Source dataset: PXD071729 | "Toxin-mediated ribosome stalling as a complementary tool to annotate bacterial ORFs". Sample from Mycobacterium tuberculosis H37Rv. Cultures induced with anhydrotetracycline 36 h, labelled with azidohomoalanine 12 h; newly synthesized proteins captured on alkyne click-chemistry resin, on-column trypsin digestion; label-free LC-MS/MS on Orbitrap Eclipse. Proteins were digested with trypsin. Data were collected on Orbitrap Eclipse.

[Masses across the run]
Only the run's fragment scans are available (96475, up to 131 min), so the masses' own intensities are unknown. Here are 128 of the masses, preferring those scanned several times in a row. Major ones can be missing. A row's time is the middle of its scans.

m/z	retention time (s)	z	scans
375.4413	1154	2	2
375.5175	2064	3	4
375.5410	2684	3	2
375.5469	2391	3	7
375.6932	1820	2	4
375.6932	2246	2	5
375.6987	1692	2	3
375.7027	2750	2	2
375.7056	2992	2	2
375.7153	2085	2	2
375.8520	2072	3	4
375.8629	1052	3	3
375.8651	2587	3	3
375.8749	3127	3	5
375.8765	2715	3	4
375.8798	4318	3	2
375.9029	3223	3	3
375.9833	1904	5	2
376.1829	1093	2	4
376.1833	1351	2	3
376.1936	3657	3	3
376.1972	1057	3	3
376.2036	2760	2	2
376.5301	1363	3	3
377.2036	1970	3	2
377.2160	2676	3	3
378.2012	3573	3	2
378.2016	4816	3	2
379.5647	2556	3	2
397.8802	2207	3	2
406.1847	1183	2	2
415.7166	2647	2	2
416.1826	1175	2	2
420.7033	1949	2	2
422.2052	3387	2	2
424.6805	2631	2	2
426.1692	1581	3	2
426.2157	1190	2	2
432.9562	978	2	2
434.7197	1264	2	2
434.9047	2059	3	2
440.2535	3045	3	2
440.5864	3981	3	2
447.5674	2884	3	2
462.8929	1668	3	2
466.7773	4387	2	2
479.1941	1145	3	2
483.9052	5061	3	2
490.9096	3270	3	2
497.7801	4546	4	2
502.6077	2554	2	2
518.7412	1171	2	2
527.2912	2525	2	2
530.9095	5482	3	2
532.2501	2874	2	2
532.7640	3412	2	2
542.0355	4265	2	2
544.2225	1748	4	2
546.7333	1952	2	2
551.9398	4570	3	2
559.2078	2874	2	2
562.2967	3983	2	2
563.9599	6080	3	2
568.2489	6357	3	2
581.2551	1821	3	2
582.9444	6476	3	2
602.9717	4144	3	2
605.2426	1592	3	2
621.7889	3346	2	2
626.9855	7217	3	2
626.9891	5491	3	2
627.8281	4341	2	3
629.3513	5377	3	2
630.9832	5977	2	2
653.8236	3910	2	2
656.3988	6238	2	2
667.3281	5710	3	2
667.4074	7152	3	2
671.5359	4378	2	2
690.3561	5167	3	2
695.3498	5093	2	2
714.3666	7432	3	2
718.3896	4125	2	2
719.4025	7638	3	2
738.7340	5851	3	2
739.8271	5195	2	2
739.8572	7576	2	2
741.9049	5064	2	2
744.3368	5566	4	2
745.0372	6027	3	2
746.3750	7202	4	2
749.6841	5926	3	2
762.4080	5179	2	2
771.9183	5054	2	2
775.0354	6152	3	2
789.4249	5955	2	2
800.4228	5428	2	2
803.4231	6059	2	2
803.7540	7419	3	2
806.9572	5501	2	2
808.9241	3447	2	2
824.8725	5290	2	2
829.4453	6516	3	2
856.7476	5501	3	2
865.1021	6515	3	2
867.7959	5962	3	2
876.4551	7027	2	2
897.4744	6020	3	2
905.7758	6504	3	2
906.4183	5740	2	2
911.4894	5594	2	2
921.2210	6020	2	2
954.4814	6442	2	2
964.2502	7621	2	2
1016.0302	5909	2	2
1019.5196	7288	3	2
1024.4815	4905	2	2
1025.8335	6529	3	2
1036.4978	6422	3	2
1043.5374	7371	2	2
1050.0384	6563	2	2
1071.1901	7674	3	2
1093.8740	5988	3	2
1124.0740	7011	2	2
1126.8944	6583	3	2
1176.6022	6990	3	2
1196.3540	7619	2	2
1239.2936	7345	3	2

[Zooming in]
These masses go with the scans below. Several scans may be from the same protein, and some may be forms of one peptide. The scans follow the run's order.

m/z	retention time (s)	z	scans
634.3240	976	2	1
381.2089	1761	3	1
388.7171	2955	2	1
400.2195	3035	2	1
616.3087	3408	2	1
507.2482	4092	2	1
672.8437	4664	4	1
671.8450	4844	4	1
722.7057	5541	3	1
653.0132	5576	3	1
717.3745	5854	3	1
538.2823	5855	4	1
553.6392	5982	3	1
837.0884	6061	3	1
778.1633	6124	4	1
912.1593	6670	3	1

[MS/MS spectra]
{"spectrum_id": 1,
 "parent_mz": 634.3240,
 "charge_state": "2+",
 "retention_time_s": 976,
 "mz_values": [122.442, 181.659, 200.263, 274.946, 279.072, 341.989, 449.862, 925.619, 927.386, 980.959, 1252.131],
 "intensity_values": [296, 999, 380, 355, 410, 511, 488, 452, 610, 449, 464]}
Sequence: VIKEHANDEGR [possible]
Matched peaks:
927.39 y8

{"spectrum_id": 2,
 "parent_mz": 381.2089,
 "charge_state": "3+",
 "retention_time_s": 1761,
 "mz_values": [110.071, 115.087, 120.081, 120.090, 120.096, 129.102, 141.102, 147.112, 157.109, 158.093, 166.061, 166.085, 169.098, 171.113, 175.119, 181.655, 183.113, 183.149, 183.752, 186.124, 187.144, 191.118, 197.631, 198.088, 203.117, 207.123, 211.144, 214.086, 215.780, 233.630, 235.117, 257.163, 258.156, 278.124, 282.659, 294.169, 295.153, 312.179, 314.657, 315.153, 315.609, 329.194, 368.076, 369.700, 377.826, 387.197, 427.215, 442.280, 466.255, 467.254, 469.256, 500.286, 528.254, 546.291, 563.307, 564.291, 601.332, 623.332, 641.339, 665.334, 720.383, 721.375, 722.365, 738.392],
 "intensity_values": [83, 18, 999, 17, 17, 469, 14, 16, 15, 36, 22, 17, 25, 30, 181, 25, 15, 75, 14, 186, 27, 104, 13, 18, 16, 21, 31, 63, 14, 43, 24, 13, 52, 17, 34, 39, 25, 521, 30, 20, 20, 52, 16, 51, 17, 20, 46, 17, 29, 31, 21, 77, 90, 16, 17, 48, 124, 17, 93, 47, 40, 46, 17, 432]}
Sequence: FAGKPLTDHR [confident]
Matched peaks:
110.07 immonium H
120.08 immonium F
157.11 y1-H2O
158.09 y1-NH3
175.12 y1
183.15 internal-PL-CO
186.12 internal-GK
191.12 a2
211.14 internal-PL
257.16 internal-AGK
294.17 y2-H2O
295.15 y2-NH3
312.18 y2
369.70 y6++
528.25 y4
623.33 y5-H2O
641.34 y5
720.38 y6-H2O
738.39 y6

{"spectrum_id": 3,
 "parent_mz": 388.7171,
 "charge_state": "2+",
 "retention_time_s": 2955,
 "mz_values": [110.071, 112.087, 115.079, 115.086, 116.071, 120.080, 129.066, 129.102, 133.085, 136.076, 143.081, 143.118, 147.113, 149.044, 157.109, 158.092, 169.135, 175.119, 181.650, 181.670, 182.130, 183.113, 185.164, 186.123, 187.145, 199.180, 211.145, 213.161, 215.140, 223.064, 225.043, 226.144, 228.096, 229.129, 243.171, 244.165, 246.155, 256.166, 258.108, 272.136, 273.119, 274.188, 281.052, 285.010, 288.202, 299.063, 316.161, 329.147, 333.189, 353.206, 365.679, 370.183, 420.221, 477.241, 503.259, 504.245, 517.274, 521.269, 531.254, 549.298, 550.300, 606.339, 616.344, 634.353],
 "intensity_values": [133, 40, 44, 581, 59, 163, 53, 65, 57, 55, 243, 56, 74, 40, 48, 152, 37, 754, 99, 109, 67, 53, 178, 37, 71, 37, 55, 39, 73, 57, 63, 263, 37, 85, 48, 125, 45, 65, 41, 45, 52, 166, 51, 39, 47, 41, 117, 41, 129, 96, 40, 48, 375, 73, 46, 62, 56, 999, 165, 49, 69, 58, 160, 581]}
Sequence: AALTSTGR [confident]
Matched peaks:
112.09 immonium R-NH3
115.09 a2
143.08 b2
157.11 y1-H2O
158.09 y1-NH3
175.12 y1
187.15 internal-LT-CO
215.14 internal-LT
256.17 b3
316.16 y3-NH3
333.19 y3
420.22 y4
503.26 y5-H2O
504.25 y5-NH3
521.27 y5
616.34 y6-H2O
634.35 y6

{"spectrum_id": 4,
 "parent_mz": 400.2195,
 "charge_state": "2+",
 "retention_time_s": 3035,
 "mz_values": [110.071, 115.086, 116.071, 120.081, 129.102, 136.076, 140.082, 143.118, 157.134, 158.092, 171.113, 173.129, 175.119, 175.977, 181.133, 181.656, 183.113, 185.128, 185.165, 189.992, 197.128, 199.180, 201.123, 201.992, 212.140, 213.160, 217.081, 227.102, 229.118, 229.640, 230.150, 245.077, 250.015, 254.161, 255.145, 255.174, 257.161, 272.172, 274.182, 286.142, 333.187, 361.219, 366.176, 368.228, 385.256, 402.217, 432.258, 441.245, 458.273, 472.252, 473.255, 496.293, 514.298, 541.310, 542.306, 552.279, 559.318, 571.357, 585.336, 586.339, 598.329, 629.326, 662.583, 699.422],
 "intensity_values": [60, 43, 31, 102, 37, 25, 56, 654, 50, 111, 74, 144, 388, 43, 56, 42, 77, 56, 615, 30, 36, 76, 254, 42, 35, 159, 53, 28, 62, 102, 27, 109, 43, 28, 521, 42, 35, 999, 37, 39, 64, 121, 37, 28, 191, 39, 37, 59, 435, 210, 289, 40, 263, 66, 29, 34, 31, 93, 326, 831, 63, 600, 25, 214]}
Sequence: GLDEIPR [confident]
Matched peaks:
143.12 a2
158.09 y1-NH3
171.11 b2
175.12 y1
201.12 internal-LD-CO
217.08 internal-DE-CO
229.12 internal-LD
245.08 internal-DE
254.16 y2-H2O
255.15 y2-NH3
272.17 y2
286.14 b3
368.23 y3-NH3
385.26 y3
496.29 y4-H2O
514.30 y4
629.33 y5

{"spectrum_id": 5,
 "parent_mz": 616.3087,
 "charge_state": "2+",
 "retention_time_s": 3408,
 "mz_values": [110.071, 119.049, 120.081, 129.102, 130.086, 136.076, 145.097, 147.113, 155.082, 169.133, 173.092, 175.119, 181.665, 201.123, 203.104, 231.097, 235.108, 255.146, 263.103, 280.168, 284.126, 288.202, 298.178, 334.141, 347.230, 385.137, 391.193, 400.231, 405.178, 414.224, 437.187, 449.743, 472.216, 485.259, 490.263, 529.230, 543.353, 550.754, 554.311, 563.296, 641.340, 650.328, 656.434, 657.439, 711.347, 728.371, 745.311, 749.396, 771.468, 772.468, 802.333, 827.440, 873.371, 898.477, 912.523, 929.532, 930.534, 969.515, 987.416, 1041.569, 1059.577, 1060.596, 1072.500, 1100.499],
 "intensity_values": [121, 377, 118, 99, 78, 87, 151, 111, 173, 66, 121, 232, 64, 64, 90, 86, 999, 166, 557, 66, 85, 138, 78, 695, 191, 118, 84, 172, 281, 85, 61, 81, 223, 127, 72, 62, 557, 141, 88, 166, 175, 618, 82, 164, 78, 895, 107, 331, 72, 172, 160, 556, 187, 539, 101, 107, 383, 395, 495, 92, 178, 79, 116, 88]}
Sequence: DFAAVSSHELR [confident]
Matched peaks:
110.07 immonium H
120.08 immonium F
175.12 y1
235.11 a2
263.10 b2
288.20 y2
334.14 b3
405.18 b4
414.22 y7++
449.74 y8++
485.26 y9++
554.31 y4
641.34 y5
711.35 y6-NH3
728.37 y6
827.44 y7
898.48 y8
969.52 y9
Likely co-fragmented peptide: ATEGTDIPVTVK [z=2] - y1 147.11, b2 173.09, y3 347.23, y5 543.35, y6 656.43, y7 771.47, y9 929.53

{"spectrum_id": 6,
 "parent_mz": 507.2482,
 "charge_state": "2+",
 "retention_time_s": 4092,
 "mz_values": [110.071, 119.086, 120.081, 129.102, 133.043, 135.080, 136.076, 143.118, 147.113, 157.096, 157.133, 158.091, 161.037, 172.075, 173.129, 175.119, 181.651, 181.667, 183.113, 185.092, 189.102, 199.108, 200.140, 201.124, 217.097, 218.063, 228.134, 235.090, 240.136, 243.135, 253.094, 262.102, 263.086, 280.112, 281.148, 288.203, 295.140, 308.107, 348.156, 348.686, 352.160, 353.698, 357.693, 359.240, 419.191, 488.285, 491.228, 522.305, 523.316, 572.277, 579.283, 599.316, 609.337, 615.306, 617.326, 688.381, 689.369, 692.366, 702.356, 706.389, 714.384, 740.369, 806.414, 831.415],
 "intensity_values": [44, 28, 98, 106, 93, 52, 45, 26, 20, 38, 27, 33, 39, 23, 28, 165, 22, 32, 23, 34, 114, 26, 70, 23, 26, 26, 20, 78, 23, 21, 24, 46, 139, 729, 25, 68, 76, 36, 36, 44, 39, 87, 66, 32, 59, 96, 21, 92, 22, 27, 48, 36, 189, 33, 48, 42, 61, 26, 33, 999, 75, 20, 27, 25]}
Sequence: C(+57.02)FPSYALR [confident]
Matched peaks:
120.08 immonium F
133.04 a1
136.08 immonium Y
157.10 internal-PS-CO
158.09 y1-NH3
175.12 y1
185.09 internal-PS
280.11 a2
288.20 y2
308.11 b2
348.16 internal-PSY
353.70 y6++
359.24 y3
419.19 internal-PSYA
522.31 y4
609.34 y5
688.38 y6-H2O
706.39 y6

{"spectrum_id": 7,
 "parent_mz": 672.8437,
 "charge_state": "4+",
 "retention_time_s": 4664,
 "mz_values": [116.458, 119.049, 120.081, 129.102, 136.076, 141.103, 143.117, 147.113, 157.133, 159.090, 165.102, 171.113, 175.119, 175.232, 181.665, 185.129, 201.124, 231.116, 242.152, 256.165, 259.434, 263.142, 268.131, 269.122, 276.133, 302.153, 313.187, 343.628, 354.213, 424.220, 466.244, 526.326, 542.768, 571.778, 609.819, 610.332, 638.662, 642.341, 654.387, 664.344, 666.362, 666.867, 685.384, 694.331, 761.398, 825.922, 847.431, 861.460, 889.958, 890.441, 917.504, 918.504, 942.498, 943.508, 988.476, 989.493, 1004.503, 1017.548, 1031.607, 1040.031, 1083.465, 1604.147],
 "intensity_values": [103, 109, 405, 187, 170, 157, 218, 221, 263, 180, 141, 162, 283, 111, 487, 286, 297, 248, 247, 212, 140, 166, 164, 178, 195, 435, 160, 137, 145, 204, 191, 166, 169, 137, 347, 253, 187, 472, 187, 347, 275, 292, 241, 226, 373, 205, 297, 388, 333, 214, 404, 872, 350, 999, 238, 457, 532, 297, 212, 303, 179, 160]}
Sequence: VEPGNLAGATGAEW(+3.99)IGRPPHEELQR [possible]
Matched peaks:
159.09 immonium W
175.12 y1
201.12 a2
242.15 internal-LAG
269.12 internal-PGN
313.19 internal-LAGA
609.82 y10++
666.36 y11++
666.87 y11++ 13C
761.40 y12++
825.92 y13++
889.96 y15++
890.44 y7-H2O
988.48 y8-NH3
1004.50 y18++
1040.03 y19++

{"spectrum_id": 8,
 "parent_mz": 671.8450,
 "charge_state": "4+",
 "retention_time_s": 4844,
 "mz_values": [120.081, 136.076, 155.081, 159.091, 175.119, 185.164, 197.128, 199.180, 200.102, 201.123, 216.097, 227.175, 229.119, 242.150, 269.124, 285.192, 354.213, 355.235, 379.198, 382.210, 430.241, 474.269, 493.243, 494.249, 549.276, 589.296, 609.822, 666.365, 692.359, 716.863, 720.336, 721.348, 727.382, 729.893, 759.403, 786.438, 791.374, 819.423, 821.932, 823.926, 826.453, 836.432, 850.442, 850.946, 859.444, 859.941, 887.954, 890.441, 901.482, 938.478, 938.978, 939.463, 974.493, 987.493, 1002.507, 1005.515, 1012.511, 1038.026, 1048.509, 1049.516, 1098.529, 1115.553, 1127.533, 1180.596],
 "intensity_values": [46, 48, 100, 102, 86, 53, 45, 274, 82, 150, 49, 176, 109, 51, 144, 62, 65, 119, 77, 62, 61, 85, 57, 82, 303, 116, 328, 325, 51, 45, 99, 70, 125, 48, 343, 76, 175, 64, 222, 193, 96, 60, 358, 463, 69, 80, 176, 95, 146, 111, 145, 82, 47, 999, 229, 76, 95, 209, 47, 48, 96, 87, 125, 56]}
Sequence: VEPGNLAGATGAEWIGRPPHEELQR [confident]
Matched peaks:
155.08 internal-PG
159.09 immonium W
175.12 y1
200.10 internal-AGA
201.12 a2
229.12 b2
242.15 internal-LQ
269.12 internal-PGN
382.21 internal-PGNL
609.82 y10++
666.37 y11++
692.36 y19+++
721.35 b8-NH3
759.40 y12++
819.42 y23+++
823.93 y13++
850.44 y14-H2O++
850.95 y14-H2O++ 13C
859.44 y14++
859.94 y14++ 13C
887.95 y15++
938.48 y16++
938.98 y16++ 13C
987.49 y8-H2O
1002.51 y18++
1005.52 y8
1038.03 y19++
Likely co-fragmented peptide: LIQPVAMDEGLR [z=2] - b2 227.18, b3 355.24, y4 474.27, y5 589.30, y6 720.34, y7 791.37, y8 890.44, y10 1115.55

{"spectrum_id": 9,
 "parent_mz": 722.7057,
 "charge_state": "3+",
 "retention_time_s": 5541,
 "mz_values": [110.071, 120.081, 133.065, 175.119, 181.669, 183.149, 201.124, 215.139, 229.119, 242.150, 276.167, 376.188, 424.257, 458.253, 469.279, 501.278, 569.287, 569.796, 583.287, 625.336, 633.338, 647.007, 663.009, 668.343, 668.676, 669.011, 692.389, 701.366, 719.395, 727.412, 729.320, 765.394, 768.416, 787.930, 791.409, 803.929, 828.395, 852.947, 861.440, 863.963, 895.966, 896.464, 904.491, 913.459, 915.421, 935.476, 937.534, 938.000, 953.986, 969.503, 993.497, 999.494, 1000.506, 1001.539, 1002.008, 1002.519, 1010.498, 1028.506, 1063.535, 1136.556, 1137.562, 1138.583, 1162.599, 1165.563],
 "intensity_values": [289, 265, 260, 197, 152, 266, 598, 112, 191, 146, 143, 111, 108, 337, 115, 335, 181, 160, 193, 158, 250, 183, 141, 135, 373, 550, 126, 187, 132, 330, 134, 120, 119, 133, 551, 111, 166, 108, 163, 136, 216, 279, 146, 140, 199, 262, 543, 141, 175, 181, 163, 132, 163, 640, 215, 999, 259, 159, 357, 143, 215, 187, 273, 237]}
Sequence: DLFSEHVSLHPLSAPM(+15.99)TLR [confident]
Matched peaks:
110.07 immonium H
120.08 immonium F
175.12 y1
201.12 a2
229.12 b2
376.19 b3
469.28 y9-CH4SO++
501.28 y9++
569.80 y10++
583.29 b10++
633.34 y5
719.40 y13++
727.41 y7-CH4SO
729.32 b6
787.93 y14++
791.41 y7
828.40 b7
863.96 y16-CH4SO++
895.97 y16++
896.46 y16++ 13C
904.49 y8
915.42 b8
969.50 y17++
1000.51 a9
1001.54 y9
1010.50 b9-H2O
1028.51 b9
1137.56 a10
1165.56 b10

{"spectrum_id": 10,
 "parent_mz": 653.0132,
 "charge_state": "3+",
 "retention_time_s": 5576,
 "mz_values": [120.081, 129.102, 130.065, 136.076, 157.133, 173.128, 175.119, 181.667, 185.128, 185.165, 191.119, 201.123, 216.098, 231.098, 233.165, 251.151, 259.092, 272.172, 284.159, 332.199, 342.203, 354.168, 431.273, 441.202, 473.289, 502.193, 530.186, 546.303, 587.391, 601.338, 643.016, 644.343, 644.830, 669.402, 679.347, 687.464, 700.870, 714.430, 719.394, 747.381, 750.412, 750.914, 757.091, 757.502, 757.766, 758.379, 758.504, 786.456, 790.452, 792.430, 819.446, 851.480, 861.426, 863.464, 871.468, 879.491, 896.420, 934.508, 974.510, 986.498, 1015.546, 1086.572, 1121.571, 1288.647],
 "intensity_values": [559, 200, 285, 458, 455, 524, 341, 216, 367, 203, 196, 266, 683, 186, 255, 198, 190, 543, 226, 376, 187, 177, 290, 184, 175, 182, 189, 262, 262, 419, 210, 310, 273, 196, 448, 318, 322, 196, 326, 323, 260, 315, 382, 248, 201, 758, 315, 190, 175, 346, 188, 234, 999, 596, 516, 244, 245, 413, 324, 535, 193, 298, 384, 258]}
Sequence: TNLEVLSTLDLPDDQRK [confident]
Matched peaks:
129.10 y1-H2O
216.10 b2
342.20 internal-LEV
431.27 y3
441.20 b4-NH3
546.30 y4
644.34 y11++
700.87 y12++
750.41 y13++
750.91 y13++ 13C
758.38 y6
871.47 y7
986.50 y8
1086.57 b10

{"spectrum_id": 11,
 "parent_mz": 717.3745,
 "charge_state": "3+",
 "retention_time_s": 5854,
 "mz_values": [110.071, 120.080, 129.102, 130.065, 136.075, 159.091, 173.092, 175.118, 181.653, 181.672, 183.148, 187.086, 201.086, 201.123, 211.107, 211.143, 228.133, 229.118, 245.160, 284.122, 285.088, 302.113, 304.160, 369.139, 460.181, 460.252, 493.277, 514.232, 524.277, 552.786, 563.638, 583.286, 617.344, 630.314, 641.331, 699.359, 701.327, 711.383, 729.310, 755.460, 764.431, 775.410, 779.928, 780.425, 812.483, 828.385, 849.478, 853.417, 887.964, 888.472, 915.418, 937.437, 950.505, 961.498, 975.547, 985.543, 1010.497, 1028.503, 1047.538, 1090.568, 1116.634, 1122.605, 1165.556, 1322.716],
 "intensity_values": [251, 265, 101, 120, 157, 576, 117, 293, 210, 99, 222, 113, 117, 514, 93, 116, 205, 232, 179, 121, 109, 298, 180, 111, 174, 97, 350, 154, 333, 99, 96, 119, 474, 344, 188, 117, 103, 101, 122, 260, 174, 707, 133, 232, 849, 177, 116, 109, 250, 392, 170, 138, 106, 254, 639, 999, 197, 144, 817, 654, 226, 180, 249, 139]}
Compared with scan 9, the neutral mass is about 15.99 Da lighter. The peaks in common include that scan's b2, b7, b8, b9, b10, b10++ and y1. Shifted by that mass, divided by the ion's charge: that scan's y5 to 617.34, y7 to 775.41, y9 to 985.54, y9++ to 493.28, y14++ to 779.93.
Sequence: DLFSEHVSLHPLSAPMTLR [confident]
Matched peaks:
110.07 immonium H
120.08 immonium F
175.12 y1
183.15 internal-PL-CO
201.12 a2
211.11 b2-H2O
211.14 internal-PL
229.12 b2
493.28 y9++
583.29 b10++
617.34 y5
641.33 y17+++
775.41 y7
779.93 y14++
780.43 y14++ 13C
828.39 b7
887.96 y16++
888.47 y16++ 13C
915.42 b8
961.50 y17++
985.54 y9
1010.50 b9-H2O
1028.50 b9
1122.61 y10
1165.56 b10
1322.72 y12
Likely co-fragmented peptide: SAWDYGPLGVELK [z=2] - b4 460.18, y7 755.46, y8 812.48, y9 975.55, y10 1090.57

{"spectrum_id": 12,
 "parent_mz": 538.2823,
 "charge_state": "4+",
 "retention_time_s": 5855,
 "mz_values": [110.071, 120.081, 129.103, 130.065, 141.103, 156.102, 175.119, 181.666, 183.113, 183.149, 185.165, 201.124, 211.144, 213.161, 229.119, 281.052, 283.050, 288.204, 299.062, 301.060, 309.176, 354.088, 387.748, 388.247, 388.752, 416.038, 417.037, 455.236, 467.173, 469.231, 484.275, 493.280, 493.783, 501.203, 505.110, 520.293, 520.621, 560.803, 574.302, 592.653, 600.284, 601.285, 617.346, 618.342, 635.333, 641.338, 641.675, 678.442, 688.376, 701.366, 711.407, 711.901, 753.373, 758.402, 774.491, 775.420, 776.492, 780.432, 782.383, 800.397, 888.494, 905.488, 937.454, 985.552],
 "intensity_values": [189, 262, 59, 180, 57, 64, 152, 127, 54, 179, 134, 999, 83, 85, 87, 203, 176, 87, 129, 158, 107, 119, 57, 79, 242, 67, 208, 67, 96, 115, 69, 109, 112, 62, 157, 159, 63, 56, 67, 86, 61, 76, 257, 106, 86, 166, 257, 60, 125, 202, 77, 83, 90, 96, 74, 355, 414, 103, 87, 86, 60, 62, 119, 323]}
The same neutral mass as scan 11, at another charge and at about the same time. The peaks in common include scan 11's b2, y1, y5, y7, y9, y9++ and y17+++.
Sequence: DLFSEHVSLHPLSAPMTLR [confident]
Matched peaks:
110.07 immonium H
120.08 immonium F
175.12 y1
183.15 internal-PL-CO
201.12 a2
211.14 internal-PL
229.12 b2
288.20 y2
309.18 y5++
484.28 y9-H2O++
493.28 y9++
493.78 y9++ 13C
520.29 y4
617.35 y5
641.34 y17+++
641.68 y17+++ 13C
688.38 y6
711.41 y13++
775.42 y7
888.49 y8
985.55 y9

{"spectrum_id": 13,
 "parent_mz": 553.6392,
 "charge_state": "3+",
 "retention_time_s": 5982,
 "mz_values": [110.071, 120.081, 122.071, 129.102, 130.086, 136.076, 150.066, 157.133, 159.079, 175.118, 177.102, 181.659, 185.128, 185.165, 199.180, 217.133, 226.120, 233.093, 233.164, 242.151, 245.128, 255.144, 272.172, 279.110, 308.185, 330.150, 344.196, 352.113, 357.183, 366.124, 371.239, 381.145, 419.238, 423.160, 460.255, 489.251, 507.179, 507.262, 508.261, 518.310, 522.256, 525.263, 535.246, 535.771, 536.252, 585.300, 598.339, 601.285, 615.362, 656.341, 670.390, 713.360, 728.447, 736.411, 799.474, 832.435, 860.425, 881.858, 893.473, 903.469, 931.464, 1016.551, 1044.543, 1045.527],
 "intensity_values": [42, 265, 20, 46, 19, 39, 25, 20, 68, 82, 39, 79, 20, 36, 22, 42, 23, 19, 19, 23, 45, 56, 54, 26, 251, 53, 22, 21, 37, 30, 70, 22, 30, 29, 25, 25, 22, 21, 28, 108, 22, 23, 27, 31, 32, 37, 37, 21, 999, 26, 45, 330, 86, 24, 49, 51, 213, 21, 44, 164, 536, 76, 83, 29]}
Sequence: RLDEAAGFAIPFVPR [confident]
Matched peaks:
120.08 immonium F
157.13 internal-AI-CO
175.12 y1
185.13 internal-AI
217.13 internal-PF-CO
245.13 internal-PF
255.14 y2-NH3
272.17 y2
308.19 y5++
344.20 internal-PFV
357.18 b7++
371.24 y3
518.31 y4
585.30 b5
598.34 y5-NH3
615.36 y5
656.34 b6
713.36 b7
728.45 y6
799.47 y7
832.44 a8
860.43 b8
903.47 a9
931.46 b9
1016.55 a10
1044.54 b10

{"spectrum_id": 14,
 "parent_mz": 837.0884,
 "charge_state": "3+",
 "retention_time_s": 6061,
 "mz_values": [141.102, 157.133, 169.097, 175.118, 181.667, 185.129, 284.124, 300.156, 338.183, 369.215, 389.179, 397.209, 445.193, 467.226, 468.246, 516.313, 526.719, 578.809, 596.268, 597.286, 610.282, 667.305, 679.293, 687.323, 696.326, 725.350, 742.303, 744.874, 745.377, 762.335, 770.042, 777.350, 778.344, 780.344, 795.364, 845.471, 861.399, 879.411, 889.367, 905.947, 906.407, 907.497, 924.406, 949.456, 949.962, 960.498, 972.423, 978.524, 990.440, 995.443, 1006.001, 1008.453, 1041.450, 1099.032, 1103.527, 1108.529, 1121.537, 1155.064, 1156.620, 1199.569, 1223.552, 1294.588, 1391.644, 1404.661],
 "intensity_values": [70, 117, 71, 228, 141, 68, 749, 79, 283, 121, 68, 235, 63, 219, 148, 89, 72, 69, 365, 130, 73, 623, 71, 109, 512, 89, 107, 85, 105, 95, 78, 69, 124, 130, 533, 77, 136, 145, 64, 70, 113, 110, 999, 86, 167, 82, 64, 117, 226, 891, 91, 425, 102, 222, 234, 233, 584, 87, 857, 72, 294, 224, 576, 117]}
Sequence: LAQGELSTSDDHVPVDITDLLDR [probable]
Matched peaks:
157.13 a2
175.12 y1
185.13 b2
516.31 y4
578.81 y10++
845.47 y7
905.95 y16++
949.46 y17++
949.96 y17++ 13C
960.50 y8
1006.00 y18++
1099.03 y20++
1156.62 y10
Likely co-fragmented peptide: LGETYDTVEIPADLAEQAEEYR [z=3] - b3 300.16, y2 338.18, y3 467.23, y4 596.27, y5 667.31, b6 679.29, b7 780.34, y6 795.36, b8 879.41, y7 924.41, y8 995.44, b9 1008.45, y9 1108.53, b10 1121.54, y10 1223.55, y11 1294.59, y12 1391.64

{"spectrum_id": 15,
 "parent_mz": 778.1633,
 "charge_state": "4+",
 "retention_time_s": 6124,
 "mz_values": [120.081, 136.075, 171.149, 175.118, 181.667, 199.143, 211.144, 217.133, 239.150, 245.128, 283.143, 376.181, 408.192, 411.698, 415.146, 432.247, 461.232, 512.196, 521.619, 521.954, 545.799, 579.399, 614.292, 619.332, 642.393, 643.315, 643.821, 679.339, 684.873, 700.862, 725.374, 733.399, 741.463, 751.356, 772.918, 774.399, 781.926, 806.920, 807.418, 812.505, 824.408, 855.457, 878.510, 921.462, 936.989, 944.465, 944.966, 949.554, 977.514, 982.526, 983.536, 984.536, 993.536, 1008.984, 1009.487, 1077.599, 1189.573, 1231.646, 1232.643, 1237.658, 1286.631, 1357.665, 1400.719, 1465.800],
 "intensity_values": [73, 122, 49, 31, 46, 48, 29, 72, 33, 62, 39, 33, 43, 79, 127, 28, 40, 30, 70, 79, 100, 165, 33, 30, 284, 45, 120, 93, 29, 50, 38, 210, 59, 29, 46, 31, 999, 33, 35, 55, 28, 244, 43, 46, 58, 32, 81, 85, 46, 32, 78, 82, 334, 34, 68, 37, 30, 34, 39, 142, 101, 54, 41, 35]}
Sequence: VRPLLPSDDPFYFPPAGYQHAVPGTVLR [confident]
Matched peaks:
120.08 b2-NH3++
136.08 immonium Y
175.12 y1
211.14 internal-PL
217.13 internal-PF-CO
239.15 b2-NH3
245.13 internal-PF
408.19 internal-PFY
415.15 internal-PSDD
512.20 internal-PSDDP
521.62 y15+++
521.95 y15+++ 13C
545.80 b10++
579.40 b5
614.29 internal-PPAGYQ
619.33 b11++
642.39 y6
684.87 y13++
700.86 b12++
733.40 y14++
741.46 y7
772.92 y15-H2O++
774.40 b13++
781.93 y15++
812.51 y8
855.46 y16++
878.51 b8
936.99 y17++
949.55 y9
993.54 b9
1237.66 b11
1400.72 b12
1465.80 y14

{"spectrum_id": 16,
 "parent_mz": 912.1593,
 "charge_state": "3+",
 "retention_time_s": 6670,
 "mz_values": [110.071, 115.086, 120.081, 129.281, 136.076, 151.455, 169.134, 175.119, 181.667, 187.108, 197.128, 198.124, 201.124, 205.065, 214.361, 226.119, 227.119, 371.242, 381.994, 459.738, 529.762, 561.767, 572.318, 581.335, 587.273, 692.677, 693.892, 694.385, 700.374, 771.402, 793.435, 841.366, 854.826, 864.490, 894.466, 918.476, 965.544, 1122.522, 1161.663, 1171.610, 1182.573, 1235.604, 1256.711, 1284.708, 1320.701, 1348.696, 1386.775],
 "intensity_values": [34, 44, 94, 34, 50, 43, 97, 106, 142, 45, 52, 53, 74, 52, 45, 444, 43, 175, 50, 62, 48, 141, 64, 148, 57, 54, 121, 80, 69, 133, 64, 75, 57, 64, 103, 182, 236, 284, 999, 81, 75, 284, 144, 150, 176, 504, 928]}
Sequence: SRDVELAFM(+15.99)GLIPQPVTATQLLYR [probable]
Matched peaks:
120.08 immonium F
136.08 immonium Y
169.13 internal-PV-CO
175.12 y1
197.13 internal-PV
198.12 internal-PQ-CO
201.12 internal-VT
205.07 internal-M(+15.99)G
226.12 internal-PQ
459.74 b8++
561.77 b10++
581.34 y10++
587.27 b5
693.89 y12++
771.40 b7
864.49 y7
918.48 b8
965.54 y8
1122.52 b10
1161.66 y10
1171.61 b11-CH4SO
1235.60 b11
1320.70 a12
1348.70 b12
1386.78 y12

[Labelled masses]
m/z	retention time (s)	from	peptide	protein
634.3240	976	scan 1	VIKEHANDEGR (uncertain)	Rv1592c (or a close relative), if the peptide is right
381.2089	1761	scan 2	FAGKPLTDHR	Rv1592c (or a close relative)
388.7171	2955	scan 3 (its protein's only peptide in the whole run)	AALTSTGR	tcrY (rests on one peptide)
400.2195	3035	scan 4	GLDEIPR	prrB
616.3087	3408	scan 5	DFAAVSSHELR	prrB
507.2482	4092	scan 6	C(+57.02)FPSYALR	Rv1592c (or a close relative)
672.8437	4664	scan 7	VEPGNLAGATGAEW(+3.99)IGRPPHEELQR (only a guess)	Rv1592c (or a close relative), if the peptide is right
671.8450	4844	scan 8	VEPGNLAGATGAEWIGRPPHEELQR	Rv1592c (or a close relative)
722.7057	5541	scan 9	DLFSEHVSLHPLSAPM(+15.99)TLR	Rv1592c (or a close relative)
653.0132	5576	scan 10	TNLEVLSTLDLPDDQRK	prrB
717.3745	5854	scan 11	DLFSEHVSLHPLSAPMTLR	Rv1592c (or a close relative)
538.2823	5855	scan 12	DLFSEHVSLHPLSAPMTLR	Rv1592c (or a close relative)
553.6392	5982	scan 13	RLDEAAGFAIPFVPR	prrB
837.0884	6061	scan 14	LAQGELSTSDDHVPVDITDLLDR	prrB
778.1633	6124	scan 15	VRPLLPSDDPFYFPPAGYQHAVPGTVLR	Rv1592c (or a close relative)
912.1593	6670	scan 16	SRDVELAFM(+15.99)GLIPQPVTATQLLYR	Rv1592c (or a close relative)

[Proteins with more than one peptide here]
- Scans 2, 6, 8, 9, 11, 12, 15 and 16: 6 peptides of Probable inactive lipase Rv1592c (Rv1592c, P9WK89). These scans cover residues 2-26, 28-79, 122-129, 375-393 and 399-408 of its 446 residues. Each could also come from a close relative. Scans 1 and 7 may belong here too.
- Scans 4, 5, 10, 13 and 14: 5 peptides of Sensor-type histidine kinase PrrB (prrB, P9WGK7). These scans cover residues 52-73, 233-243, 251-267 and 290-312 of its 446 residues.